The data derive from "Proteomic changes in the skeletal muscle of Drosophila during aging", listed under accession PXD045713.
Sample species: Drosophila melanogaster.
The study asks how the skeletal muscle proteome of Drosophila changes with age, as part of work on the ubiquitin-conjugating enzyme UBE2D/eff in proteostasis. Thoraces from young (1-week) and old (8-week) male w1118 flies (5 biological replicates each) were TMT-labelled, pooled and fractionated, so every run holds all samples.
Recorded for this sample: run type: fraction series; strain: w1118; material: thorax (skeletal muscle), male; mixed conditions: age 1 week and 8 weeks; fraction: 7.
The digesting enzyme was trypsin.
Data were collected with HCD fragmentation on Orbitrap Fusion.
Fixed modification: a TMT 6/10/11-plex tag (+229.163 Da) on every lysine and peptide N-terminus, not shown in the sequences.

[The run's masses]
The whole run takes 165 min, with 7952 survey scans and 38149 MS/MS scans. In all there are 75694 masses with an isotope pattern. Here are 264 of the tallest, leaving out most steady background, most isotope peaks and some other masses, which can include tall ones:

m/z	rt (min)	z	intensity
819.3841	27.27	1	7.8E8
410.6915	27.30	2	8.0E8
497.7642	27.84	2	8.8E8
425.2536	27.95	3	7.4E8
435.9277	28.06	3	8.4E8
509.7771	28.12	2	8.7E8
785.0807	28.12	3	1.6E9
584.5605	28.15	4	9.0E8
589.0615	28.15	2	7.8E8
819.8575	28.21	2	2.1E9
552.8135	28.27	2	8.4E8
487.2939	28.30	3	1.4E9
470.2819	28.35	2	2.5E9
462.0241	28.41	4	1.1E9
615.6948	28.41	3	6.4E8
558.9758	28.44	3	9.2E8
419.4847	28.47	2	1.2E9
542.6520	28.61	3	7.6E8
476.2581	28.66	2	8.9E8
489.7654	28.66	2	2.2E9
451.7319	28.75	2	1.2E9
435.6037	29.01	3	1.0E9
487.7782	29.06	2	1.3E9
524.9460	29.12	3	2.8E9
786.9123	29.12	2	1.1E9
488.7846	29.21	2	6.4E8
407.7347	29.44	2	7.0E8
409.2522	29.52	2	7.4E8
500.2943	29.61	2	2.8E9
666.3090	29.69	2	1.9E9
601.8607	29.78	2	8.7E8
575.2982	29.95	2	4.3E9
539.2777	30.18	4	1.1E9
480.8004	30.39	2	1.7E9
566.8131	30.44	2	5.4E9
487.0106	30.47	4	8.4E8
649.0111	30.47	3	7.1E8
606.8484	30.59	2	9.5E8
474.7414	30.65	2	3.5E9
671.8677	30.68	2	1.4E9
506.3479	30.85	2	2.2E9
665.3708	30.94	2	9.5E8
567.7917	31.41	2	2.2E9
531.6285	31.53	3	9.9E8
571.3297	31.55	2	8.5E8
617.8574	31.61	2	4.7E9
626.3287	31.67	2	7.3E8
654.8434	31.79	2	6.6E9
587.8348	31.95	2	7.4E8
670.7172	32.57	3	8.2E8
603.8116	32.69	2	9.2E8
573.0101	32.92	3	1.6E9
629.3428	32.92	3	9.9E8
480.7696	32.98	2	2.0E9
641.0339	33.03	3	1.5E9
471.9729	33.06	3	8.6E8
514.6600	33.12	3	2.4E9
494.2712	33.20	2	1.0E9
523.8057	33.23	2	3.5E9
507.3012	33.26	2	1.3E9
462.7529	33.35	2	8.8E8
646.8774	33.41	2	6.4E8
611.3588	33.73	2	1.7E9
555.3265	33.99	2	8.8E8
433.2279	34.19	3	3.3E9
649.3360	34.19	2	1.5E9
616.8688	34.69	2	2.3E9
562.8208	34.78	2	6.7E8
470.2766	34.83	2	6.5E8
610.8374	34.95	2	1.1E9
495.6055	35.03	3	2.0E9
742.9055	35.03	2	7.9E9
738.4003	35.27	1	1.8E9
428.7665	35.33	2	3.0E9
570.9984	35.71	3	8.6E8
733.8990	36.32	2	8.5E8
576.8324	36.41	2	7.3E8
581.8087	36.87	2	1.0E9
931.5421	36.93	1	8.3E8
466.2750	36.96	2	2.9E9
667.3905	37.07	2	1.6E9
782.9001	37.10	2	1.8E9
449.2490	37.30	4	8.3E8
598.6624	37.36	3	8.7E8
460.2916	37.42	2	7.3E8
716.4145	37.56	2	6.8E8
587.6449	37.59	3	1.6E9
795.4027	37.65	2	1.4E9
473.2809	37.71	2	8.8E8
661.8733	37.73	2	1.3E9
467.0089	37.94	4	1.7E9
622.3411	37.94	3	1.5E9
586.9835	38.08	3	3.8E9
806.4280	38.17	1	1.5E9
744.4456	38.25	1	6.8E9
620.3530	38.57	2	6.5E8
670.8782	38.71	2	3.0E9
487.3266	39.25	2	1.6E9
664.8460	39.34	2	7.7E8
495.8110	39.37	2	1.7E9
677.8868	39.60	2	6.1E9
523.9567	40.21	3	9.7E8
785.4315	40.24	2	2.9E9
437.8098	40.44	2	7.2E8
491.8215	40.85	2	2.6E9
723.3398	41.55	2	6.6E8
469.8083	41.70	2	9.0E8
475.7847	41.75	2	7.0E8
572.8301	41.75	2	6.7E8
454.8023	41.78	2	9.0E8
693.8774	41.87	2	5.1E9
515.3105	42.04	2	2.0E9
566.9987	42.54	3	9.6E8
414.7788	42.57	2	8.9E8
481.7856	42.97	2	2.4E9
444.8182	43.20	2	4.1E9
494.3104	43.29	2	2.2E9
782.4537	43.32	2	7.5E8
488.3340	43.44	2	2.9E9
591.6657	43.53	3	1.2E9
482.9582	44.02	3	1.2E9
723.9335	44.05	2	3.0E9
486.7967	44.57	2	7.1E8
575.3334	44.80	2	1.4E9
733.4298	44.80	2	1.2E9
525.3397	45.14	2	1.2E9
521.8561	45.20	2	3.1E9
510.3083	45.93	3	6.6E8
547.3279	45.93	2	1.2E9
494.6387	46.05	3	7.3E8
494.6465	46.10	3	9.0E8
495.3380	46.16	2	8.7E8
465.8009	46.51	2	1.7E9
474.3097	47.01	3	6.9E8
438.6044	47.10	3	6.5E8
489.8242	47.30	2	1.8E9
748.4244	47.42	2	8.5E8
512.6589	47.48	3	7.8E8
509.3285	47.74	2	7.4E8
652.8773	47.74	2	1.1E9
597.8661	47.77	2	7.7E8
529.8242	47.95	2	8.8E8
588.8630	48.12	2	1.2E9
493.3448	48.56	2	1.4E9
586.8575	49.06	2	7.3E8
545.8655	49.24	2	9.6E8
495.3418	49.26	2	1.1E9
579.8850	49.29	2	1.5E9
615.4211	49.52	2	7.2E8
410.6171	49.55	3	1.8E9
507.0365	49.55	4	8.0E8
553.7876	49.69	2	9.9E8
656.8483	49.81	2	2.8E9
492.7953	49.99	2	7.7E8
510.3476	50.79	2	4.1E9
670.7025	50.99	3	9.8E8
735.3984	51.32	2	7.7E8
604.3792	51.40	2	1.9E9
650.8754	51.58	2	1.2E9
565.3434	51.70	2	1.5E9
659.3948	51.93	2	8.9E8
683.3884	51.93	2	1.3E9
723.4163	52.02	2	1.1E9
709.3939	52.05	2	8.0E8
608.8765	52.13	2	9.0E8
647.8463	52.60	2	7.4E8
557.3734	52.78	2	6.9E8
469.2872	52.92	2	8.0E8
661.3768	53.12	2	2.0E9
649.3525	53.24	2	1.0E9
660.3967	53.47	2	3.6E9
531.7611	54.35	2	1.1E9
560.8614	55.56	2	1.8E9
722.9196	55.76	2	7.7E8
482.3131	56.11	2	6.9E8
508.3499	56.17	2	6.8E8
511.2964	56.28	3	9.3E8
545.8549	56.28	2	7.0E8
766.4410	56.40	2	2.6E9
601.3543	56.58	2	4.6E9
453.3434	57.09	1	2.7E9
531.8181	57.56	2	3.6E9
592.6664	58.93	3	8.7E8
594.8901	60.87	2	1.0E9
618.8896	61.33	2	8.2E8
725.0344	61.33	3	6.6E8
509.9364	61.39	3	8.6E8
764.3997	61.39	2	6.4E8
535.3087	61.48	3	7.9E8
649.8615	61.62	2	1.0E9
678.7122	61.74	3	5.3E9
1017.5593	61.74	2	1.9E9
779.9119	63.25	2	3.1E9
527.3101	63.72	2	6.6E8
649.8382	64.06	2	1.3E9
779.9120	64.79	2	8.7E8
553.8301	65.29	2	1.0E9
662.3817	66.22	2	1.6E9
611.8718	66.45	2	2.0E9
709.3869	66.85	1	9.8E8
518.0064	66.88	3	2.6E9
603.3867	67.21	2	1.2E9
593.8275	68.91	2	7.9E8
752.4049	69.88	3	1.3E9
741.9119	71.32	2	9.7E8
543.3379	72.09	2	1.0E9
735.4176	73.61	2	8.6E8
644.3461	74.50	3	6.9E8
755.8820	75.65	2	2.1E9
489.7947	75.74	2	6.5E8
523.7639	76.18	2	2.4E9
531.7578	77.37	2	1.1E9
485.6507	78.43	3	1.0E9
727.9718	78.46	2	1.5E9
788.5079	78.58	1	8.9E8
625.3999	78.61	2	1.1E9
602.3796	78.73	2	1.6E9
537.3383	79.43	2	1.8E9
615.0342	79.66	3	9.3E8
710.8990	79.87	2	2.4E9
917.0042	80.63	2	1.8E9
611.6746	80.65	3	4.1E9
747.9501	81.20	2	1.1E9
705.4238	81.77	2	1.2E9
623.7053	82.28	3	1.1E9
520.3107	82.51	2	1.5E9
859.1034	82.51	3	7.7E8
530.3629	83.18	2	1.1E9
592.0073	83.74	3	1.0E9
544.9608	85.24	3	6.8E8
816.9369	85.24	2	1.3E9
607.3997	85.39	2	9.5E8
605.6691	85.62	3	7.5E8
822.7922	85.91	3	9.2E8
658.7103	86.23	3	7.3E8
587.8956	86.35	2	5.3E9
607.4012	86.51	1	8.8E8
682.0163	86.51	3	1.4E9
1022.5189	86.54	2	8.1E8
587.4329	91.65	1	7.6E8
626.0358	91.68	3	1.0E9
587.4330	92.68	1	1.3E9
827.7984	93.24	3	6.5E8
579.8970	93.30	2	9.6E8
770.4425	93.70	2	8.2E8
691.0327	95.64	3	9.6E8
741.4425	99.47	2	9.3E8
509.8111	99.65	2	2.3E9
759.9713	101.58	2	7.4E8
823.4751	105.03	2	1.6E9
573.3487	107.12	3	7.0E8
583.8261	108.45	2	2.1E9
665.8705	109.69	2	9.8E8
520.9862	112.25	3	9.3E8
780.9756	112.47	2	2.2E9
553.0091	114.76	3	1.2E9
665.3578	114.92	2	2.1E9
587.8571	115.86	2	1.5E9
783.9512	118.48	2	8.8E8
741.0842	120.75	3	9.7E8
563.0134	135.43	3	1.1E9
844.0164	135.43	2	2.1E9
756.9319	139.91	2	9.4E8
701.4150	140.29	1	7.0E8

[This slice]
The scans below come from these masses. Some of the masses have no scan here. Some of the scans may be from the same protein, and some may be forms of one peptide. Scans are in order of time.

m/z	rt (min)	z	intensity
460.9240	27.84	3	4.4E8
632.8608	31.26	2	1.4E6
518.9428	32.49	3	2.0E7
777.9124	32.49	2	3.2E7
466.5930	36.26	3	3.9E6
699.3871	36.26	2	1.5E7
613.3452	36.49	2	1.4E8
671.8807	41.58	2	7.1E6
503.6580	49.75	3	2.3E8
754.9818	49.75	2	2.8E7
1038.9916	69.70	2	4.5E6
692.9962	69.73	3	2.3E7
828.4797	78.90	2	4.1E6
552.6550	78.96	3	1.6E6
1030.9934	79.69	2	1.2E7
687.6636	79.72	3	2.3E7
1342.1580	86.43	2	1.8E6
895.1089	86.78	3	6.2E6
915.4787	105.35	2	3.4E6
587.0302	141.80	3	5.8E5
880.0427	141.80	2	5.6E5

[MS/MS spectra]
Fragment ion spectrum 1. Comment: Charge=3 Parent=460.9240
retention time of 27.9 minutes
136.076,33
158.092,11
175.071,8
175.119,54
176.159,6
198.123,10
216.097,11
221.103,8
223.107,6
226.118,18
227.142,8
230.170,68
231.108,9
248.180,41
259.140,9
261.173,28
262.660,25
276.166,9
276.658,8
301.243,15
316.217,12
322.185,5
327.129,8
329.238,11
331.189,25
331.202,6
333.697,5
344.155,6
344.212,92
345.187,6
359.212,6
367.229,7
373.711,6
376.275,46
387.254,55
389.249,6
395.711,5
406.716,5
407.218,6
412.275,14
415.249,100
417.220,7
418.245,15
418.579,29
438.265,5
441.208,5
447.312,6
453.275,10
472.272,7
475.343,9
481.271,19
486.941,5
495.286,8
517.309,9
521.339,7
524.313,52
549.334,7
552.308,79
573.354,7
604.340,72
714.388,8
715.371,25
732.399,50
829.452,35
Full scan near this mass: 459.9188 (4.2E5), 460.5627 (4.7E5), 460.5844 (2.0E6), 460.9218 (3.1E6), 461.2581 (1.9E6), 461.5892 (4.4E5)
Proposed peptides:
1. NAHPQSQITR 99%
Protein: Actin-interacting protein 1 (flr, Q9VU68)
Peak identities: 158.092 y1-NH3, 175.119 y1, 198.123 PQ-CO internal, 216.097 QS internal, 226.118 PQ internal, 230.170 whole tag, 259.140 y2-NH3, 276.166 y2, 276.658 b3++, 316.217 a1, 344.155 QSQ internal, 344.212 b1, 387.254 a2, 389.249 y3, 406.716 y7-NH3++, 415.249 b2, 441.208 PQSQ internal, 517.309 y4, 524.313 a3, 552.308 b3, 604.340 y5, 714.388 y6-H2O, 715.371 y6-NH3, 732.399 y6, 829.452 y7

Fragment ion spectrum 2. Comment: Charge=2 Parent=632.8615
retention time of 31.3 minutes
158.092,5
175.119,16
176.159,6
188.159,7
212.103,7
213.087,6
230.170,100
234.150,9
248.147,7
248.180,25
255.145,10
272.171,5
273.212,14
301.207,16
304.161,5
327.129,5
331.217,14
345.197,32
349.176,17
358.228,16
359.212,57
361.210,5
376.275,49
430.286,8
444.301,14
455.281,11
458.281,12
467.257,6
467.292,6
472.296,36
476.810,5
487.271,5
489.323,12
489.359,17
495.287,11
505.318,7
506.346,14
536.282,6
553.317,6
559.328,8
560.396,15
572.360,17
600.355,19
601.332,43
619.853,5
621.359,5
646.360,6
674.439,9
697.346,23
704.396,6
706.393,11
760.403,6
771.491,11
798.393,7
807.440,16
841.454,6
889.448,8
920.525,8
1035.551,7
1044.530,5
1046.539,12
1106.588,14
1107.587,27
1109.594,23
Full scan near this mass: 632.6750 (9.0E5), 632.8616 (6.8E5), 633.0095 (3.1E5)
Proposed peptides:
1. DITSNEK 99%
Protein: SWI/SNF-related matrix-associated actin-dependent regulator of chromatin subfamily A containing DEAD/H box 1 homolog (Etl1, Q9VL72)
Peak identities: 230.170 whole tag, 345.197 b1, 376.275 y1, 430.286 a2, 458.281 b2, 505.318 y2, 559.328 b3, 646.360 b4, 706.393 y4, 760.403 b5, 807.440 y5, 889.448 b6, 920.525 y6

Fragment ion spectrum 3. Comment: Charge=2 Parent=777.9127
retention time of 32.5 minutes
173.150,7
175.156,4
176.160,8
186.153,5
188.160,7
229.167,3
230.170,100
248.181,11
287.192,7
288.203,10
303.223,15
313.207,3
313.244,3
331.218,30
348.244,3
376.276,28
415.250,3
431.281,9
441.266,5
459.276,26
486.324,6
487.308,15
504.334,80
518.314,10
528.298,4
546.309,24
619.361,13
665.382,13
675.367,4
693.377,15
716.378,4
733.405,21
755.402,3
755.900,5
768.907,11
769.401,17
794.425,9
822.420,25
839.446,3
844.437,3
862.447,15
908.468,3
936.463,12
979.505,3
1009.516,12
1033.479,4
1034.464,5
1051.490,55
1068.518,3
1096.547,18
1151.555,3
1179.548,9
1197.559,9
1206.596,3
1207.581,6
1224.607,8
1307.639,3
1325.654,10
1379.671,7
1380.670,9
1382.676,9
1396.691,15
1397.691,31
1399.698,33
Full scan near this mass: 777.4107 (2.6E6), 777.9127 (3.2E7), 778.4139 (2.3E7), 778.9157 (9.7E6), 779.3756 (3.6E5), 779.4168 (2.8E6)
Proposed peptides:
1. TQSFENDQK 99%
Protein: Protein phosphatase 1 regulatory subunit 12B (Mbs, M9NEB2)
Peak identities: 230.170 whole tag, 303.223 a1, 331.218 b1, 376.276 y1, 431.281 a2, 441.266 b2-H2O, 459.276 b2, 486.324 y2-H2O, 487.308 y2-NH3, 504.334 y2, 518.314 a3, 528.298 b3-H2O, 546.309 b3, 619.361 y3, 665.382 a4, 675.367 b4-H2O, 693.377 b4, 716.378 y4-NH3, 733.405 y4, 768.907 p-H2O++, 769.401 p-NH3++, 794.425 a5, 822.420 b5, 844.437 y5-H2O, 862.447 y5, 908.468 a6, 936.463 b6, 1009.516 y6, 1033.479 b7-H2O, 1034.464 b7-NH3, 1051.490 b7, 1096.547 y7, 1151.555 a8, 1179.548 b8, 1206.596 y8-H2O, 1207.581 y8-NH3, 1224.607 y8

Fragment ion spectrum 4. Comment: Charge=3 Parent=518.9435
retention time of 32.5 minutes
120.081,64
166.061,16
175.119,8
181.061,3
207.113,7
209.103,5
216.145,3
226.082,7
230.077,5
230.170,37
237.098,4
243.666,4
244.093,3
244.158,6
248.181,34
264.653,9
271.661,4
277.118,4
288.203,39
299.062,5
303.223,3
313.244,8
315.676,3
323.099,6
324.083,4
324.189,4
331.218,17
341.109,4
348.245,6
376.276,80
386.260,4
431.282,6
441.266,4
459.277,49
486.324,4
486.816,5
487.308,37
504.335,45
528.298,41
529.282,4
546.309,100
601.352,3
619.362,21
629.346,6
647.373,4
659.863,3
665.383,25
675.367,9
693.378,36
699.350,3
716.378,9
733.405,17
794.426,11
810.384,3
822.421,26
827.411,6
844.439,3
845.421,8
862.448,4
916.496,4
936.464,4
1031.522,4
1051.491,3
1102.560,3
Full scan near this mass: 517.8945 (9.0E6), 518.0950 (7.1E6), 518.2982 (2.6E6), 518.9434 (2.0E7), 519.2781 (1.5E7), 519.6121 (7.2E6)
Same neutral mass as scan 3, in a different charge state and at about the same time. Recurring here: scan 3's b5, b6, b7, y1, y2, y3, y4 and y5.
Proposed peptides:
1. TQSFENDQK 99%
Protein: Protein phosphatase 1 regulatory subunit 12B (Mbs, M9NEB2)
Peak identities: 120.081 immonium F, 226.082 EN-H2O internal, 230.077 ND internal, 230.170 whole tag, 244.093 EN internal, 244.158 y2-NH3++, 277.118 FE internal, 303.223 a1, 331.218 b1, 376.276 y1, 431.282 a2, 441.266 b2-H2O, 459.277 b2, 486.324 y2-H2O, 487.308 y2-NH3, 504.335 y2, 528.298 b3-H2O, 529.282 b3-NH3, 546.309 b3, 601.352 y3-H2O, 619.362 y3, 665.383 a4, 675.367 b4-H2O, 693.378 b4, 716.378 y4-NH3, 733.405 y4, 794.426 a5, 822.421 b5, 844.439 y5-H2O, 845.421 y5-NH3, 862.448 y5, 936.464 b6, 1051.491 b7

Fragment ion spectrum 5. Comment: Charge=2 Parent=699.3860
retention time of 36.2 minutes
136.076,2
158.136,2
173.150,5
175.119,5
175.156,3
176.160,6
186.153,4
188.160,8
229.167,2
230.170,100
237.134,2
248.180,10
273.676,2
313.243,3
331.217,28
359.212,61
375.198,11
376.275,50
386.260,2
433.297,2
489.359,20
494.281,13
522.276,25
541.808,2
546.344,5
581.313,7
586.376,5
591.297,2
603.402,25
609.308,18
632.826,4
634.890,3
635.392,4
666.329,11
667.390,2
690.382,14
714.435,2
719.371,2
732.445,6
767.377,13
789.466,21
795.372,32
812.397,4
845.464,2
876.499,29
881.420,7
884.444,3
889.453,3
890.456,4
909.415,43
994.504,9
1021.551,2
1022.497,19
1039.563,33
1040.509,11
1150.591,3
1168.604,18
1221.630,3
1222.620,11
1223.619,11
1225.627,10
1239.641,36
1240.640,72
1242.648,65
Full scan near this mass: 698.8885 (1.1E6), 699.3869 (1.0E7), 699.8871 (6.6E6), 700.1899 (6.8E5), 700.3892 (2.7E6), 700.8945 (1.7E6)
Proposed peptides:
1. EYSGENLK 99%
Protein: LP21163p (RSG7, Q9VXA3)
Peak identities: 136.076 immonium Y, 230.170 whole tag, 331.217 a1, 359.212 b1, 376.275 y1, 489.359 y2, 494.281 a2, 522.276 b2, 581.313 a3, 586.376 y3-NH3, 591.297 b3-H2O, 603.402 y3, 609.308 b3, 666.329 b4, 690.382 p-H2O++, 714.435 y4-H2O, 732.445 y4, 767.377 a5, 789.466 y5, 795.372 b5, 876.499 y6, 881.420 a6, 909.415 b6, 994.504 a7, 1021.551 y7-H2O, 1022.497 b7, 1039.563 y7

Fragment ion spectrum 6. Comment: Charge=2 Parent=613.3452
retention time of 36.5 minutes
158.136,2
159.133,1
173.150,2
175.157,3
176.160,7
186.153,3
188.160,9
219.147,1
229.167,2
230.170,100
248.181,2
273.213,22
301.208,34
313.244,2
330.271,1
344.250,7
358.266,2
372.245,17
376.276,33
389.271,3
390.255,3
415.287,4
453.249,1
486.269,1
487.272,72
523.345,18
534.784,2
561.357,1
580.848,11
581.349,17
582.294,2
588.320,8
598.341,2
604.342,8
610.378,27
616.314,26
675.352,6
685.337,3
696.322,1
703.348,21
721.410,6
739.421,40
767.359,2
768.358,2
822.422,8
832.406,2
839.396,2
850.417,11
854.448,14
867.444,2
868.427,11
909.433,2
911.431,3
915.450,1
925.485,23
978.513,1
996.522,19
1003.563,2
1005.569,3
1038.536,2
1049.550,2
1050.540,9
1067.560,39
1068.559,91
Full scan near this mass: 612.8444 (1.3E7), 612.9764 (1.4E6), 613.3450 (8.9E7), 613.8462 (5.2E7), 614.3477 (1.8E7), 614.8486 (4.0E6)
Proposed peptides:
1. AADESFK 99%
Protein: Cathepsin L1 (CtsL1, Q95029)
Peak identities: 230.170 whole tag, 273.213 a1, 301.208 b1, 344.250 a2, 358.266 y1-H2O, 372.245 b2, 376.276 y1, 487.272 b3, 523.345 y2, 588.320 a4, 604.342 p-H2O++, 610.378 y3, 616.314 b4, 675.352 a5, 685.337 b5-H2O, 703.348 b5, 721.410 y4-H2O, 739.421 y4, 822.422 a6, 832.406 b6-H2O, 850.417 b6, 854.448 y5, 925.485 y6

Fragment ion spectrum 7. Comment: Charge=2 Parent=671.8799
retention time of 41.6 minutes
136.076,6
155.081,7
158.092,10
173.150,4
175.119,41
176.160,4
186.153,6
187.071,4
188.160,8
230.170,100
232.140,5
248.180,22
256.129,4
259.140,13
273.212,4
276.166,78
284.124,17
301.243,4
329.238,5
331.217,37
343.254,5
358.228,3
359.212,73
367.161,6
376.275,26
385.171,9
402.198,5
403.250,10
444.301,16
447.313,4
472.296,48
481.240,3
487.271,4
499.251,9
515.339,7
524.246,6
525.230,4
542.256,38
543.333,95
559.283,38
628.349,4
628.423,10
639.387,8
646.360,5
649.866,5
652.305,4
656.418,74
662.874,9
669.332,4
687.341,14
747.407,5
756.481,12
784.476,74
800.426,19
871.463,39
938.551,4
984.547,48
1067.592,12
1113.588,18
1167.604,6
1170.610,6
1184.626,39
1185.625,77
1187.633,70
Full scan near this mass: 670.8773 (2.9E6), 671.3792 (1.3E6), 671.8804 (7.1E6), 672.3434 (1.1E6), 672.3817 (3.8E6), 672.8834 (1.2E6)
Proposed peptides:
1. EIAIQPGETR 99%
Protein: Mitogen-activated protein kinase kinase kinase 4 (Mekk1, Q95YH7)
Peak identities: 155.081 PG internal, 158.092 y1-NH3, 175.119 y1, 187.071 GE internal, 230.170 whole tag, 259.140 y2-NH3, 276.166 y2, 284.124 PGE internal, 331.217 a1, 359.212 b1, 385.171 PGET internal, 444.301 a2, 472.296 b2, 515.339 a3, 542.256 y5-NH3, 543.333 b3, 559.283 y5, 628.423 a4, 656.418 b4, 662.874 p-H2O++, 669.332 y6-H2O, 687.341 y6, 756.481 a5, 784.476 b5, 800.426 y7, 871.463 y8, 938.551 b7, 984.547 y9, 1067.592 b8

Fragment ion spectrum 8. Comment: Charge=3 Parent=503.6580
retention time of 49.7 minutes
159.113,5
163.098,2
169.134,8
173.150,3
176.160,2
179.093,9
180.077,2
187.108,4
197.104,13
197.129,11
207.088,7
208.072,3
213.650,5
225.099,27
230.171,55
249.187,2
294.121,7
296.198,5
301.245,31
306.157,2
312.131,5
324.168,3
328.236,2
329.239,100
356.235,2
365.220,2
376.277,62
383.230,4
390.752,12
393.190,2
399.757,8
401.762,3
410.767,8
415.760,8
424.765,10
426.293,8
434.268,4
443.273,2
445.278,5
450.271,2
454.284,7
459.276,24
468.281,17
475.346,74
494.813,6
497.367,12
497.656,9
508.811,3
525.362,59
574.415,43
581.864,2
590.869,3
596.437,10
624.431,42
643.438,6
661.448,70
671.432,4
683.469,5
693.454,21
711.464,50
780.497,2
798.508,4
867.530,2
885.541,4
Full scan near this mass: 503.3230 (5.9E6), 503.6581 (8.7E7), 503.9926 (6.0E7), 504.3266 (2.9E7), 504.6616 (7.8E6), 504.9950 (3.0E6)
Proposed peptides:
1. VPVVSHSVVK 99%
Protein: HL02234p (Vajk3, Q9V3Z9)
Peak identities: 159.113 VS-CO internal, 169.134 PV-CO internal, 187.108 VS internal, 197.104 SH-CO internal, 197.129 PV internal, 207.088 SH-H2O internal, 225.099 SH internal, 230.171 whole tag, 294.121 SHS-H2O internal, 296.198 PVV internal, 301.245 a1, 306.157 VSH-H2O internal, 312.131 SHS internal, 324.168 VSH internal, 329.239 b1, 376.277 y1, 383.230 PVVS internal, 390.752 y5-H2O++, 399.757 y5++, 415.760 b6-H2O++, 424.765 b6++, 426.293 b2, 434.268 y6-H2O++, 443.273 y6++, 459.276 b7-H2O++, 468.281 b7++, 475.346 y2, 497.367 a3, 497.656 p-H2O+++, 508.811 b8-H2O++, 525.362 b3, 574.415 y3, 581.864 y9-H2O++, 590.869 y9++, 596.437 a4, 624.431 b4, 643.438 y4-H2O, 661.448 y4, 683.469 a5, 693.454 b5-H2O, 711.464 b5, 780.497 y5-H2O, 798.508 y5, 867.530 y6-H2O, 885.541 y6

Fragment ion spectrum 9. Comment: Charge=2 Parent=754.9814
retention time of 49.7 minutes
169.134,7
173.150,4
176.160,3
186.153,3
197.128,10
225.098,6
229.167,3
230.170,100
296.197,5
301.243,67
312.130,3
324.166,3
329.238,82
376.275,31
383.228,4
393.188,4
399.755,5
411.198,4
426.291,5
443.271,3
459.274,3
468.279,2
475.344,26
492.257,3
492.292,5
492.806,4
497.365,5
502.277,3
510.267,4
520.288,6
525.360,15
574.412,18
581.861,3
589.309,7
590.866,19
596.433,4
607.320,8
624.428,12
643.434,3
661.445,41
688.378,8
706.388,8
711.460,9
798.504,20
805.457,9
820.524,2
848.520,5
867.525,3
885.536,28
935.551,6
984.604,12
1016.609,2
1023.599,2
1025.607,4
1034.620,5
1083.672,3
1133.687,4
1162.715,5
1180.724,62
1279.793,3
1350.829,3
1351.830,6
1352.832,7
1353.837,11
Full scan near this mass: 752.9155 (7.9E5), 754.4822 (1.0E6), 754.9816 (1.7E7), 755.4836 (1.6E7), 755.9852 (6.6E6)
Same neutral mass as scan 8, at another charge and at about the same time. Recurring here: scan 8's y2, y3, y4, y5, y5++, y6, y6++ and y9++.
Proposed peptides:
1. VPVVSHSVVK 99%
Protein: HL02234p (Vajk3, Q9V3Z9)
Peak identities: 169.134 PV-CO internal, 197.128 PV internal, 225.098 SH internal, 230.170 whole tag, 296.197 PVV internal, 301.243 a1, 312.130 SHS internal, 324.166 VSH internal, 329.238 b1, 376.275 y1, 383.228 PVVS internal, 399.755 y5++, 411.198 VSHS internal, 426.291 b2, 443.271 y6++, 459.274 b7-H2O++, 468.279 b7++, 475.344 y2, 492.806 y7++, 497.365 a3, 520.288 PVVSH internal, 525.360 b3, 574.412 y3, 581.861 y9-H2O++, 590.866 y9++, 596.433 a4, 607.320 PVVSHS internal, 624.428 b4, 643.434 y4-H2O, 661.445 y4, 711.460 b5, 798.504 y5, 820.524 a6, 848.520 b6, 867.525 y6-H2O, 885.536 y6, 935.551 b7, 984.604 y7, 1016.609 b8-H2O, 1034.620 b8, 1083.672 y8, 1133.687 b9, 1162.715 y9-H2O, 1180.724 y9

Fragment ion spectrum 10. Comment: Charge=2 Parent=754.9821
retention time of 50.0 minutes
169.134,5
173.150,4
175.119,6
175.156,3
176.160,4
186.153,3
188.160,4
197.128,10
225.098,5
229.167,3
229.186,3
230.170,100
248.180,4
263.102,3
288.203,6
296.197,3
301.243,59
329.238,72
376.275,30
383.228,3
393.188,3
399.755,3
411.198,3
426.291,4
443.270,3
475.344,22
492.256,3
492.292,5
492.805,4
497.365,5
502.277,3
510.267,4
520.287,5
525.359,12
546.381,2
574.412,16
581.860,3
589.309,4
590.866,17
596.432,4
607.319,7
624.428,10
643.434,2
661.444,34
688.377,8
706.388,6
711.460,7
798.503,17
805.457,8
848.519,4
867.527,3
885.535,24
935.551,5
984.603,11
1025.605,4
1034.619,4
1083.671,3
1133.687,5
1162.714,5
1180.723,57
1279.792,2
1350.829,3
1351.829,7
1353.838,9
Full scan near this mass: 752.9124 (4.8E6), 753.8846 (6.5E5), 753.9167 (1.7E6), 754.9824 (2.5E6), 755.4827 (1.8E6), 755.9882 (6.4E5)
The same precursor as scan 9 and at about the same time. The peaks in common include that scan's y5++, y6, y6++, y7, y7++, y8, y9 and y9++.
Proposed peptides:
1. VPVVSHSVVK 99%
Protein: HL02234p (Vajk3, Q9V3Z9)
Peak identities: 169.134 PV-CO internal, 197.128 PV internal, 225.098 SH internal, 230.170 whole tag, 296.197 PVV internal, 301.243 a1, 329.238 b1, 376.275 y1, 383.228 PVVS internal, 399.755 y5++, 411.198 VSHS internal, 426.291 b2, 443.270 y6++, 475.344 y2, 492.805 y7++, 497.365 a3, 520.287 PVVSH internal, 525.359 b3, 574.412 y3, 581.860 y9-H2O++, 590.866 y9++, 596.432 a4, 607.319 PVVSHS internal, 624.428 b4, 643.434 y4-H2O, 661.444 y4, 711.460 b5, 798.503 y5, 848.519 b6, 867.527 y6-H2O, 885.535 y6, 935.551 b7, 984.603 y7, 1034.619 b8, 1083.671 y8, 1133.687 b9, 1162.714 y9-H2O, 1180.723 y9

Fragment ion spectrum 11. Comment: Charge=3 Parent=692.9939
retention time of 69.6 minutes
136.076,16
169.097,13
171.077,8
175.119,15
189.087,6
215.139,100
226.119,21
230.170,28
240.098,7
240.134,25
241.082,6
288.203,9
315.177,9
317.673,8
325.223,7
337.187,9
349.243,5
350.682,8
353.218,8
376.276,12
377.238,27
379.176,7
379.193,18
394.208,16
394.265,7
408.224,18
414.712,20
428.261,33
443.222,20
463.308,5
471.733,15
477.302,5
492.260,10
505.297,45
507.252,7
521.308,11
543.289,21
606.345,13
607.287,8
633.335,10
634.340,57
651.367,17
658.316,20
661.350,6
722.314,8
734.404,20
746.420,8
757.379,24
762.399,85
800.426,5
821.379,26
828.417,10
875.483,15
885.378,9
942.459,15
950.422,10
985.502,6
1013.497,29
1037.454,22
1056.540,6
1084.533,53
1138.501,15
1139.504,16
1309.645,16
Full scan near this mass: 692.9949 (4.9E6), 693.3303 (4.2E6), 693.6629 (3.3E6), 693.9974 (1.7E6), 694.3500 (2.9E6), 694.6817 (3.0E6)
Proposed peptides:
1. FQEQITSEYDDLGM[+15.9949]R 99%
Protein: GH23568p (parvin, Q9VWD0)
Peak identities: 136.076 immonium Y, 175.119 y1, 230.170 whole tag, 315.177 y3-CH4SO, 349.243 a1, 377.238 b1, 379.176 y3, 428.261 y4-CH4SO, 477.302 a2, 492.260 y4, 505.297 b2, 543.289 y5-CH4SO, 606.345 a3, 607.287 y5, 634.340 b3, 658.316 y6-CH4SO, 722.314 y6, 734.404 a4, 762.399 b4, 821.379 y7-CH4SO, 875.483 b5, 885.378 y7, 950.422 y8-CH4SO, 1037.454 y9-CH4SO, 1138.501 y10-CH4SO, 1139.504 y10-CH4SO isotope

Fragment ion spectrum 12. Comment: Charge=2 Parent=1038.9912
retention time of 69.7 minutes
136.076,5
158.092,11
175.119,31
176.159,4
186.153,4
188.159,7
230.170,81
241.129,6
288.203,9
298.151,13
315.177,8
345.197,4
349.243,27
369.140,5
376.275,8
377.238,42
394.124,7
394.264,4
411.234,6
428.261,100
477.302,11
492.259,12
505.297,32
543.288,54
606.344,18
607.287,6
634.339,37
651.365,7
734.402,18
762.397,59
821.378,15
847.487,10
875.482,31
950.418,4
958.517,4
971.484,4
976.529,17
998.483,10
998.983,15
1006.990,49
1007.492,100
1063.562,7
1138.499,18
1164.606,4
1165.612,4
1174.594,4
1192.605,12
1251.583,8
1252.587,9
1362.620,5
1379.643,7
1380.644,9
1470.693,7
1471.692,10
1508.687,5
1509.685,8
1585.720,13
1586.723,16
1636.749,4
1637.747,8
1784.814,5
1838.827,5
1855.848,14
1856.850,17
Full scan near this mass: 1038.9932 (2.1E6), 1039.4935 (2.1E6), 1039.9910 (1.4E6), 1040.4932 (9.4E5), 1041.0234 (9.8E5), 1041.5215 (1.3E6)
Same neutral mass as scan 11, at another charge and at about the same time. The peaks in common include scan 11's b1, b2, b3, b4, b5, y1, y4 and y5.
Proposed peptides:
1. FQEQITSEYDDLGM[+15.9949]R 99%
Protein: GH23568p (parvin, Q9VWD0)
Peak identities: 136.076 immonium Y, 158.092 y1-NH3, 175.119 y1, 230.170 whole tag, 315.177 y3-CH4SO, 349.243 a1, 377.238 b1, 394.124 YDD internal, 428.261 y4-CH4SO, 477.302 a2, 492.259 y4, 505.297 b2, 543.288 y5-CH4SO, 606.344 a3, 607.287 y5, 634.339 b3, 734.402 a4, 762.397 b4, 821.378 y7-CH4SO, 847.487 a5, 875.482 b5, 950.418 y8-CH4SO, 958.517 b6-H2O, 976.529 b6, 1006.990 p-CH4SO++, 1007.492 p-CH4SO++ isotope, 1063.562 b7, 1138.499 y10-CH4SO, 1164.606 a8, 1165.612 a8 isotope, 1174.594 b8-H2O, 1192.605 b8, 1251.583 y11-CH4SO, 1252.587 y11-CH4SO isotope, 1379.643 y12-CH4SO, 1380.644 y12-CH4SO isotope, 1470.693 b10, 1471.692 b10 isotope, 1508.687 y13-CH4SO, 1509.685 y13-CH4SO isotope, 1585.720 b11, 1586.723 b11 isotope, 1636.749 y14-CH4SO, 1637.747 y14-CH4SO isotope

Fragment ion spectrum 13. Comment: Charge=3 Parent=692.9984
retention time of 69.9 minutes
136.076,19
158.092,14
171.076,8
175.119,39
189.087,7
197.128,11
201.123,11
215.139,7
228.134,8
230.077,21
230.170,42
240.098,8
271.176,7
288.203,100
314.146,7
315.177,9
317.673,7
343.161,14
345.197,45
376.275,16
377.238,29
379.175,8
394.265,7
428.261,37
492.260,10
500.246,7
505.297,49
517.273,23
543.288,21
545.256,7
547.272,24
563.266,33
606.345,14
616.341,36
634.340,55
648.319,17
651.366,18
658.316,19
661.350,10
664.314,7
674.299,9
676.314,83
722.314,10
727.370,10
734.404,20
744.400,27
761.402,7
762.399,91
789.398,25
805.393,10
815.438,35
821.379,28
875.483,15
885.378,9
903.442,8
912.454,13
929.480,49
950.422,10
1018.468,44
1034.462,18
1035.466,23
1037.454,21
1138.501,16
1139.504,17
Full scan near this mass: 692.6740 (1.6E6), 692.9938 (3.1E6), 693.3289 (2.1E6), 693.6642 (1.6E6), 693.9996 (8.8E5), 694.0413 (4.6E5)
The same neutral mass as scan 12, in a different charge state and at about the same time. Recurring here: scan 12's b1, b2, b3, b4, b5, y1 and y4.
Proposed peptides:
1. FQEQITSEYDDLGM[+15.9949]R 99%
Protein: GH23568p (parvin, Q9VWD0)
Peak identities: 136.076 immonium Y, 158.092 y1-NH3, 175.119 y1, 230.170 whole tag, 315.177 y3-CH4SO, 377.238 b1, 379.175 y3, 428.261 y4-CH4SO, 492.260 y4, 505.297 b2, 543.288 y5-CH4SO, 606.345 a3, 634.340 b3, 658.316 y6-CH4SO, 722.314 y6, 734.404 a4, 762.399 b4, 821.379 y7-CH4SO, 875.483 b5, 885.378 y7, 950.422 y8-CH4SO, 1037.454 y9-CH4SO, 1138.501 y10-CH4SO, 1139.504 y10-CH4SO isotope

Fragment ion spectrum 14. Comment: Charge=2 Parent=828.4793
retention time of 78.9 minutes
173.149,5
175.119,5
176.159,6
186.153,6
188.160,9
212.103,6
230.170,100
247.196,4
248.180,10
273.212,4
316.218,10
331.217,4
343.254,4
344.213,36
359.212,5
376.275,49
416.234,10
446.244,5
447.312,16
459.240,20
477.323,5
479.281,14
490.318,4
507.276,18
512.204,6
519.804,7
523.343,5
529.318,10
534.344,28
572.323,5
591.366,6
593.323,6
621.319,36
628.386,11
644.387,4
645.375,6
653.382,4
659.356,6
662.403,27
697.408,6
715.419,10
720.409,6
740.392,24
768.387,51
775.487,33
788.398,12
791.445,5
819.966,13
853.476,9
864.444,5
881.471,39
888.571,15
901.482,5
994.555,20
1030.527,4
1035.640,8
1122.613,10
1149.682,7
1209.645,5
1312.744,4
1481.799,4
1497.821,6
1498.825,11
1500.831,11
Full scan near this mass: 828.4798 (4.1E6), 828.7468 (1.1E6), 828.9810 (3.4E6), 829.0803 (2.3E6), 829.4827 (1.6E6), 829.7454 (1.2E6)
Proposed peptides:
1. NYNFIIQSAK 99%
Protein: Inhibitor of nuclear factor kappa-B kinase subunit beta (IKKbeta, Q9VEZ5)
Peak identities: 230.170 whole tag, 316.218 a1, 344.213 b1, 376.275 y1, 447.312 y2, 479.281 a2, 507.276 b2, 534.344 y3, 593.323 a3, 621.319 b3, 644.387 y4-H2O, 645.375 y4-NH3, 662.403 y4, 740.392 a4, 768.387 b4, 775.487 y5, 819.966 p-NH3++, 853.476 a5, 864.444 b5-NH3, 881.471 b5, 888.571 y6, 994.555 b6, 1035.640 y7, 1122.613 b7, 1149.682 y8, 1209.645 b8, 1312.744 y9

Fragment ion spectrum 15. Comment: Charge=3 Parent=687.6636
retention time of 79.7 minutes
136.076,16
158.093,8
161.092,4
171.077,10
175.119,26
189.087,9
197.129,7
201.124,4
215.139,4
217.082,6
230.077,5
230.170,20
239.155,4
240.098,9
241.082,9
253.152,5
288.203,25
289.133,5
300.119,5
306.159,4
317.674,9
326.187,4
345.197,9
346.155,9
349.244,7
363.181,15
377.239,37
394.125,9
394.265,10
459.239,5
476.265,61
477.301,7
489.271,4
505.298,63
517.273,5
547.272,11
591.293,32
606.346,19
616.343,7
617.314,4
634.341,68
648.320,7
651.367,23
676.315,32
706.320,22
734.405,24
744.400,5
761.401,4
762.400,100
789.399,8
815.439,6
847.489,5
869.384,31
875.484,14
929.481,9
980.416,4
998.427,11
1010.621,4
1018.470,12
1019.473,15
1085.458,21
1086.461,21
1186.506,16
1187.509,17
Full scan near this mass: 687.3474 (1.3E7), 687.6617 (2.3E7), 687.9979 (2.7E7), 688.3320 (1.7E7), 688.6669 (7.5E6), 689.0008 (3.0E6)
Compared with scan 11, the neutral mass is about 15.99 Da lighter. The peaks in common include scan 11's b1, b2, b3, b4, b5 and y1. Moved by the same mass: scan 11's y3 to 363.181, y4 to 476.265, y5 to 591.293, y6 to 706.320, y7 to 869.384.
Proposed peptides:
1. FQEQITSEYDDLGMR 99%
Protein: GH23568p (parvin, Q9VWD0)
Peak identities: 136.076 immonium Y, 158.093 y1-NH3, 161.092 TS-CO internal, 171.077 TS-H2O internal, 175.119 y1, 189.087 TS internal, 197.129 IT-H2O internal, 215.139 IT internal, 217.082 SE internal, 230.170 whole tag, 289.133 y2-NH3, 306.159 y2, 346.155 y3-NH3, 349.244 a1, 363.181 y3, 377.239 b1, 394.125 YDD internal, 459.239 y4-NH3, 476.265 y4, 477.301 a2, 505.298 b2, 591.293 y5, 606.346 a3, 617.314 b3-NH3, 634.341 b3, 706.320 y6, 734.405 a4, 762.400 b4, 847.489 a5, 869.384 y7, 875.484 b5, 980.416 y8-H2O, 998.427 y8, 1085.458 y9, 1086.461 y9 isotope, 1186.506 y10, 1187.509 y10 isotope

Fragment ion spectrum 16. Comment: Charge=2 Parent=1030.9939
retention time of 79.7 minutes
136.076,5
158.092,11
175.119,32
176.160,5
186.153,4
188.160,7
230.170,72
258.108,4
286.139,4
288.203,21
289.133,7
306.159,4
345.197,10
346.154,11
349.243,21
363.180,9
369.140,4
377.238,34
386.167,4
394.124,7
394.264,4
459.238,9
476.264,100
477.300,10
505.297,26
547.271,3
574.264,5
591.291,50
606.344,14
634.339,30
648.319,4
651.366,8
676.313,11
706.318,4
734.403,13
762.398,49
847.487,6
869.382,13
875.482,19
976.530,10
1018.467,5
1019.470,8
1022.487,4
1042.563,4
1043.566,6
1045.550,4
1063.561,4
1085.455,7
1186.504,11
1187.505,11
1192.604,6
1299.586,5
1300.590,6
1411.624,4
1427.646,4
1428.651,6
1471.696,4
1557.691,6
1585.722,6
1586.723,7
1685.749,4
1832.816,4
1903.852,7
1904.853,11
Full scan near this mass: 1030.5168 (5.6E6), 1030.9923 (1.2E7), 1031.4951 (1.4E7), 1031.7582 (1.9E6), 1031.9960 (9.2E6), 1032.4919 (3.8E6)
The same neutral mass as scan 15, at another charge and at about the same time. Recurring here: scan 15's y2, y3, y4, y5, y6, y7, y9 and y10.
Proposed peptides:
1. FQEQITSEYDDLGMR 99%
Protein: GH23568p (parvin, Q9VWD0)
Peak identities: 136.076 immonium Y, 158.092 y1-NH3, 175.119 y1, 230.170 whole tag, 258.108 QE internal, 286.139 DLG internal, 289.133 y2-NH3, 306.159 y2, 346.154 y3-NH3, 349.243 a1, 363.180 y3, 377.238 b1, 386.167 QEQ internal, 394.124 YDD internal, 459.238 y4-NH3, 476.264 y4, 477.300 a2, 505.297 b2, 574.264 y5-NH3, 591.291 y5, 606.344 a3, 634.339 b3, 706.318 y6, 734.403 a4, 762.398 b4, 847.487 a5, 869.382 y7, 875.482 b5, 976.530 b6, 1022.487 p-NH3++, 1045.550 b7-H2O, 1063.561 b7, 1085.455 y9, 1186.504 y10, 1187.505 y10 isotope, 1192.604 b8, 1299.586 y11, 1300.590 y11 isotope, 1427.646 y12, 1428.651 y12 isotope, 1585.722 b11, 1586.723 b11 isotope

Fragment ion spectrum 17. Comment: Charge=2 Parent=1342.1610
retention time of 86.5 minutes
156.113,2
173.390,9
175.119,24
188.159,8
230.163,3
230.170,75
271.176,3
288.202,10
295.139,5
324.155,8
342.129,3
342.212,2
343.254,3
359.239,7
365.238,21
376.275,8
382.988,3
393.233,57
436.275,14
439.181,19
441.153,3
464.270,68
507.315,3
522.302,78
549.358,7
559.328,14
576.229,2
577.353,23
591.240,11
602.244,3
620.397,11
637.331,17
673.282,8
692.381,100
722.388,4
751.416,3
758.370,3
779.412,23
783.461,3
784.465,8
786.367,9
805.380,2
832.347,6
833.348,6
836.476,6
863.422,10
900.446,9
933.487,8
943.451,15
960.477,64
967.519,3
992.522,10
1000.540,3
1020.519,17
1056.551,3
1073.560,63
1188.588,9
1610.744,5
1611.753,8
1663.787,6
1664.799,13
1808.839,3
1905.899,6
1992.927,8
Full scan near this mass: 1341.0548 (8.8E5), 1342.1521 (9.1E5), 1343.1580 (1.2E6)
Proposed peptides:
1. YAIDSPGSPSQYDIPPEDYALR 99%
Protein: GH23568p (parvin, Q9VWD0)
Peak identities: 175.119 y1, 230.170 whole tag, 271.176 y2-NH3, 288.202 y2, 324.155 PPE internal, 342.129 PED internal, 342.212 y3-NH3, 359.239 y3, 365.238 a1, 393.233 b1, 436.275 a2, 439.181 PPED internal, 464.270 b2, 522.302 y4, 549.358 a3, 576.229 PEDYA internal, 577.353 b3, 591.240 PSQYD internal, 602.244 PPEDY internal, 637.331 y5, 673.282 PPEDYA internal, 692.381 b4, 751.416 a5, 779.412 b5, 863.422 y7, 933.487 b7, 943.451 y8-NH3, 960.477 y8, 992.522 a8, 1020.519 b8, 1073.560 y9, 1188.588 y10, 1610.744 b13, 1611.753 b13 isotope, 1663.787 y14

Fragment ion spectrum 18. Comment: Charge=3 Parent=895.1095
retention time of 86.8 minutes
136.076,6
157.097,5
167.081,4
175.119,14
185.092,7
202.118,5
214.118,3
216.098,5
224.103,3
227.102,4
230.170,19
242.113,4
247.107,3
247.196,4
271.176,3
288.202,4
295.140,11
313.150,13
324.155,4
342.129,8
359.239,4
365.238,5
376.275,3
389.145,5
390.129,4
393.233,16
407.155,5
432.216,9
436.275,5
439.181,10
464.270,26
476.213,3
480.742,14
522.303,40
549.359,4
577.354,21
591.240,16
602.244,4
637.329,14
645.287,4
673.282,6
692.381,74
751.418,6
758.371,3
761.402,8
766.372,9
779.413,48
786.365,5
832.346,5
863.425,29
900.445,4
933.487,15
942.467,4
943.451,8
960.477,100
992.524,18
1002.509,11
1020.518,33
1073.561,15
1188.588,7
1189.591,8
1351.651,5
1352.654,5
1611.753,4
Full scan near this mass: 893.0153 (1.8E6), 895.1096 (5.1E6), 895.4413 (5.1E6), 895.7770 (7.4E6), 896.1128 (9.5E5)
The same neutral mass as scan 17, in a different charge state and at about the same time. Recurring here: scan 17's y2, y3, y4, y5, y7, y8, y9 and y10.
Proposed peptides:
1. YAIDSPGSPSQYDIPPEDYALR 99%
Protein: GH23568p (parvin, Q9VWD0)
Peak identities: 136.076 immonium Y, 157.097 SP-CO internal, 167.081 SP-H2O internal, 175.119 y1, 185.092 SP internal, 216.098 SQ internal, 224.103 SPG-H2O internal, 227.102 PE internal, 230.170 whole tag, 242.113 SPG internal, 271.176 y2-NH3, 288.202 y2, 295.140 PSQ-H2O internal, 313.150 PSQ internal, 324.155 PPE internal, 342.129 PED internal, 359.239 y3, 365.238 a1, 393.233 b1, 407.155 QYD internal, 432.216 y7++, 436.275 a2, 439.181 PPED internal, 464.270 b2, 476.213 PSQY internal, 480.742 y8++, 522.303 y4, 549.359 a3, 577.354 b3, 591.240 PSQYD internal, 602.244 PPEDY internal, 637.329 y5, 673.282 PPEDYA internal, 692.381 b4, 751.418 a5, 761.402 b5-H2O, 766.372 y6, 779.413 b5, 863.425 y7, 933.487 b7, 942.467 y8-H2O, 943.451 y8-NH3, 960.477 y8, 992.524 a8, 1002.509 b8-H2O, 1020.518 b8, 1073.561 y9, 1188.588 y10, 1189.591 y10 isotope, 1351.651 y11, 1352.654 y11 isotope

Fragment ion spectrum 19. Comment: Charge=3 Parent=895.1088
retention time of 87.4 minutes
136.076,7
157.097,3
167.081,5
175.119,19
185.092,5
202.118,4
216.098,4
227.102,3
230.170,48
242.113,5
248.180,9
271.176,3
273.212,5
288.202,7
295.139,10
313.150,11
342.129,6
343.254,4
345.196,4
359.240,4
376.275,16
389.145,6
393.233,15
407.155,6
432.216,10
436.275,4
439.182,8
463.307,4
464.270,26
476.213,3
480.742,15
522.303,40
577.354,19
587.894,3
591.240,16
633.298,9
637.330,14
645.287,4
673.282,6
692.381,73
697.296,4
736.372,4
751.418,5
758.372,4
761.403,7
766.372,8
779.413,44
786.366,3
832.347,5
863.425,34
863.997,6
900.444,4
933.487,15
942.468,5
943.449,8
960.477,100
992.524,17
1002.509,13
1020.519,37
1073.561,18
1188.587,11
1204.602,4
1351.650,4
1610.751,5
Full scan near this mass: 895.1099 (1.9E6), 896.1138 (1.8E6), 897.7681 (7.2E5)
The same precursor as scan 18. Recurring here: scan 18's y6, y7, y7++, y8, y8++, y9, y10 and y11.
Proposed peptides:
1. YAIDSPGSPSQYDIPPEDYALR 99%
Protein: GH23568p (parvin, Q9VWD0)
Peak identities: 136.076 immonium Y, 157.097 SP-CO internal, 167.081 SP-H2O internal, 175.119 y1, 185.092 SP internal, 216.098 SQ internal, 227.102 PE internal, 230.170 whole tag, 242.113 SPG internal, 271.176 y2-NH3, 288.202 y2, 295.139 PSQ-H2O internal, 313.150 PSQ internal, 342.129 PED internal, 359.240 y3, 393.233 b1, 407.155 QYD internal, 432.216 y7++, 436.275 a2, 439.182 PPED internal, 464.270 b2, 476.213 PSQY internal, 480.742 y8++, 522.303 y4, 577.354 b3, 591.240 PSQYD internal, 637.330 y5, 673.282 PPEDYA internal, 692.381 b4, 751.418 a5, 761.403 b5-H2O, 766.372 y6, 779.413 b5, 863.425 y7, 933.487 b7, 942.468 y8-H2O, 943.449 y8-NH3, 960.477 y8, 992.524 a8, 1002.509 b8-H2O, 1020.519 b8, 1073.561 y9, 1188.587 y10, 1204.602 b10, 1351.650 y11, 1610.751 b13

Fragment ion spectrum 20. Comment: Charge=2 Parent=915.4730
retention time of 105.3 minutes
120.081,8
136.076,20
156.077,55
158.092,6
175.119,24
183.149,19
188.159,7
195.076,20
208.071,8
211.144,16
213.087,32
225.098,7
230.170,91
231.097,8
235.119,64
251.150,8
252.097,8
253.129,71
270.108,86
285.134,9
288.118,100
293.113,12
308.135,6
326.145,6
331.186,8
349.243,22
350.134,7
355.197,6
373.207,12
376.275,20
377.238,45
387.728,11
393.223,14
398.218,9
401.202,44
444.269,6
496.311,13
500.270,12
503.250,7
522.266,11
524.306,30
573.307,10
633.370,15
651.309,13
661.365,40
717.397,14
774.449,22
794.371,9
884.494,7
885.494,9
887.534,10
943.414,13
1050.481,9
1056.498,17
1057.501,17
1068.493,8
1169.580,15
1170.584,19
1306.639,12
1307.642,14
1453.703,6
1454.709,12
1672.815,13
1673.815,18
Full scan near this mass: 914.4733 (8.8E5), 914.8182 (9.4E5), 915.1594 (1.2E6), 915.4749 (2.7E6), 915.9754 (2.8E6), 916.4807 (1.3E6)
Proposed peptides:
1. FFHLIYEEEFAR 99%
Protein: Eukaryotic translation initiation factor 3 subunit I (eIF3i, O02195)
Peak identities: 120.081 immonium F, 136.076 immonium Y, 158.092 y1-NH3, 175.119 y1, 230.170 whole tag, 349.243 a1, 377.238 b1, 393.223 y3, 398.218 FHL internal, 496.311 a2, 522.266 y4, 524.306 b2, 633.370 a3, 651.309 y5, 661.365 b3, 774.449 b4, 887.534 b5, 943.414 y7, 1056.498 y8, 1057.501 y8 isotope, 1169.580 y9, 1170.584 y9 isotope, 1306.639 y10, 1307.642 y10 isotope, 1453.703 y11

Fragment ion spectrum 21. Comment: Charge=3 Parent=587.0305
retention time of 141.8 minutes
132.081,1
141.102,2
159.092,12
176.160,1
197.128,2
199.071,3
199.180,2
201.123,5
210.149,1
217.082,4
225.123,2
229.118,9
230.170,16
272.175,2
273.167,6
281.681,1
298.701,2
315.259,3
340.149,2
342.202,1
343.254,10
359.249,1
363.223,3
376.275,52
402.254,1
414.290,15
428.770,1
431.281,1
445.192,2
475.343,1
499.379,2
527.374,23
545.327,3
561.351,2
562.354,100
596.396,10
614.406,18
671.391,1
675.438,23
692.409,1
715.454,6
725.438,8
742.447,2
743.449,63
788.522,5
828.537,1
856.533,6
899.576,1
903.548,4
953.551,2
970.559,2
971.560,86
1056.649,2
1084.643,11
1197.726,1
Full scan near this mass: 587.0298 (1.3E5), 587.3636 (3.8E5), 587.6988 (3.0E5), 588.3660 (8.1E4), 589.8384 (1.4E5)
Proposed peptides:
1. IALSEIDLLWK 99%
Protein: RE63961p (CG8793-RA, B7FNQ9)
Peak identities: 159.092 immonium W, 199.071 SE-H2O internal, 201.123 LS internal, 217.082 SE internal, 229.118 ID internal, 230.170 whole tag, 273.167 y2-NH3++, 281.681 y2++, 315.259 a1, 342.202 IDL internal, 343.254 b1, 359.249 y1-NH3, 376.275 y1, 414.290 b2, 445.192 SEID internal, 499.379 a3, 527.374 b3, 545.327 y2-NH3, 562.354 y2, 596.396 b4-H2O, 614.406 b4, 675.438 y3, 715.454 a5, 725.438 b5-H2O, 743.449 b5, 788.522 y4, 828.537 a6, 856.533 b6, 903.548 y5, 953.551 b7-H2O, 971.560 b7, 1056.649 a8, 1084.643 b8, 1197.726 b9

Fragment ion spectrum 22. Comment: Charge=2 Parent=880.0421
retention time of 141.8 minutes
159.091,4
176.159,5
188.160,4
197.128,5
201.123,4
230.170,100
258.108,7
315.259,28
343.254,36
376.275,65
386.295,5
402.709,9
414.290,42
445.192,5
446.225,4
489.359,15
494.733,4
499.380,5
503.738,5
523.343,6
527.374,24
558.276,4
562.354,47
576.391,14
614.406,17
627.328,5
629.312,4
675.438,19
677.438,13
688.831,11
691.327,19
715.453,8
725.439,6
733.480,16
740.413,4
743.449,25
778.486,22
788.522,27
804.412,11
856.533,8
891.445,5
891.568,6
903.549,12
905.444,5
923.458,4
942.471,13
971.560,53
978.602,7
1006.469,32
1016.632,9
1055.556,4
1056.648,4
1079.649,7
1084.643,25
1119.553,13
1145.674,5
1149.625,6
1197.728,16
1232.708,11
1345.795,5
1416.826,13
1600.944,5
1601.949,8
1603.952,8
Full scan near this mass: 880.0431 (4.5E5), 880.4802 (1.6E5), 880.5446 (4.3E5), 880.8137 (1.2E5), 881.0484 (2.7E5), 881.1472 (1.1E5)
The same neutral mass as scan 21, at another charge and at about the same time. The peaks in common include scan 21's b7, b8, b9, y1, y2, y3, y4 and y5.
Proposed peptides:
1. IALSEIDLLWK 99%
Protein: RE63961p (CG8793-RA, B7FNQ9)
Peak identities: 159.091 immonium W, 201.123 LS internal, 230.170 whole tag, 315.259 a1, 343.254 b1, 376.275 y1, 386.295 a2, 414.290 b2, 445.192 SEID internal, 499.380 a3, 527.374 b3, 562.354 y2, 614.406 b4, 675.438 y3, 715.453 a5, 725.439 b5-H2O, 743.449 b5, 788.522 y4, 856.533 b6, 903.549 y5, 971.560 b7, 1016.632 y6, 1056.648 a8, 1084.643 b8, 1145.674 y7, 1197.728 b9, 1232.708 y8, 1345.795 y9, 1416.826 y10
Apparently also in the isolation window: M[+15.9949]EGQLSDLQEALTSITTSLK (3+, m/z 880.48): 489.359 y2, 576.391 y3, 677.438 y4, 691.327 b4, 778.486 y5, 804.412 b5, 891.445 b6, 891.568 y6, 978.602 y7, 1006.469 b7, 1079.649 y8, 1119.553 b8

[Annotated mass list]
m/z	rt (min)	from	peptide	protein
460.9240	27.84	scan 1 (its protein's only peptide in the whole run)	NAHPQSQITR	flr (rests on one peptide)
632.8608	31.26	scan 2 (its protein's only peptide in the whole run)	DITSNEK	Etl1 (rests on one peptide)
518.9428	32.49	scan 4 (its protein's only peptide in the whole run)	TQSFENDQK	Mbs (rests on one peptide)
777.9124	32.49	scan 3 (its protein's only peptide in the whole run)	TQSFENDQK	Mbs (rests on one peptide)
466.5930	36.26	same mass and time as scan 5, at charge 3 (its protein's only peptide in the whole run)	EYSGENLK	RSG7 (rests on one peptide)
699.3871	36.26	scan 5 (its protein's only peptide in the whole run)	EYSGENLK	RSG7 (rests on one peptide)
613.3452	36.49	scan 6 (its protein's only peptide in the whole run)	AADESFK	CtsL1 (rests on one peptide)
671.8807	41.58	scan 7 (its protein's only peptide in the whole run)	EIAIQPGETR	Mekk1 (rests on one peptide)
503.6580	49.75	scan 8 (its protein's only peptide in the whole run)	VPVVSHSVVK	Vajk3 (rests on one peptide)
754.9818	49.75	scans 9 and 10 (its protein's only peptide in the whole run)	VPVVSHSVVK	Vajk3 (rests on one peptide)
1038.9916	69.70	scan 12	FQEQITSEYDDLGM[+15.9949]R	parvin
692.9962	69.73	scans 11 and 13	FQEQITSEYDDLGM[+15.9949]R	parvin
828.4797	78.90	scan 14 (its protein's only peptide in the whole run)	NYNFIIQSAK	IKKbeta (rests on one peptide)
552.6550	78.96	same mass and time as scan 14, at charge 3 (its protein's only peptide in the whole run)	NYNFIIQSAK	IKKbeta (rests on one peptide)
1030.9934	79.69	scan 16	FQEQITSEYDDLGMR	parvin
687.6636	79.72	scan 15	FQEQITSEYDDLGMR	parvin
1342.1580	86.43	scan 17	YAIDSPGSPSQYDIPPEDYALR	parvin
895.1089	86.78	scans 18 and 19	YAIDSPGSPSQYDIPPEDYALR	parvin
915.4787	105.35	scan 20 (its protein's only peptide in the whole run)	FFHLIYEEEFAR	eIF3i (rests on one peptide)
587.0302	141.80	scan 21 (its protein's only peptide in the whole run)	IALSEIDLLWK	RE63961p (B7FNQ9) (rests on one peptide)
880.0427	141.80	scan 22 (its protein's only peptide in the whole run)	IALSEIDLLWK	RE63961p (B7FNQ9) (rests on one peptide)

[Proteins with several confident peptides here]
- Scans 11, 12, 13, 15, 16, 17, 18 and 19: 2 peptides of GH23568p (parvin, Q9VWD0). These scans cover residues 50-71 and 225-239 of its 367 residues.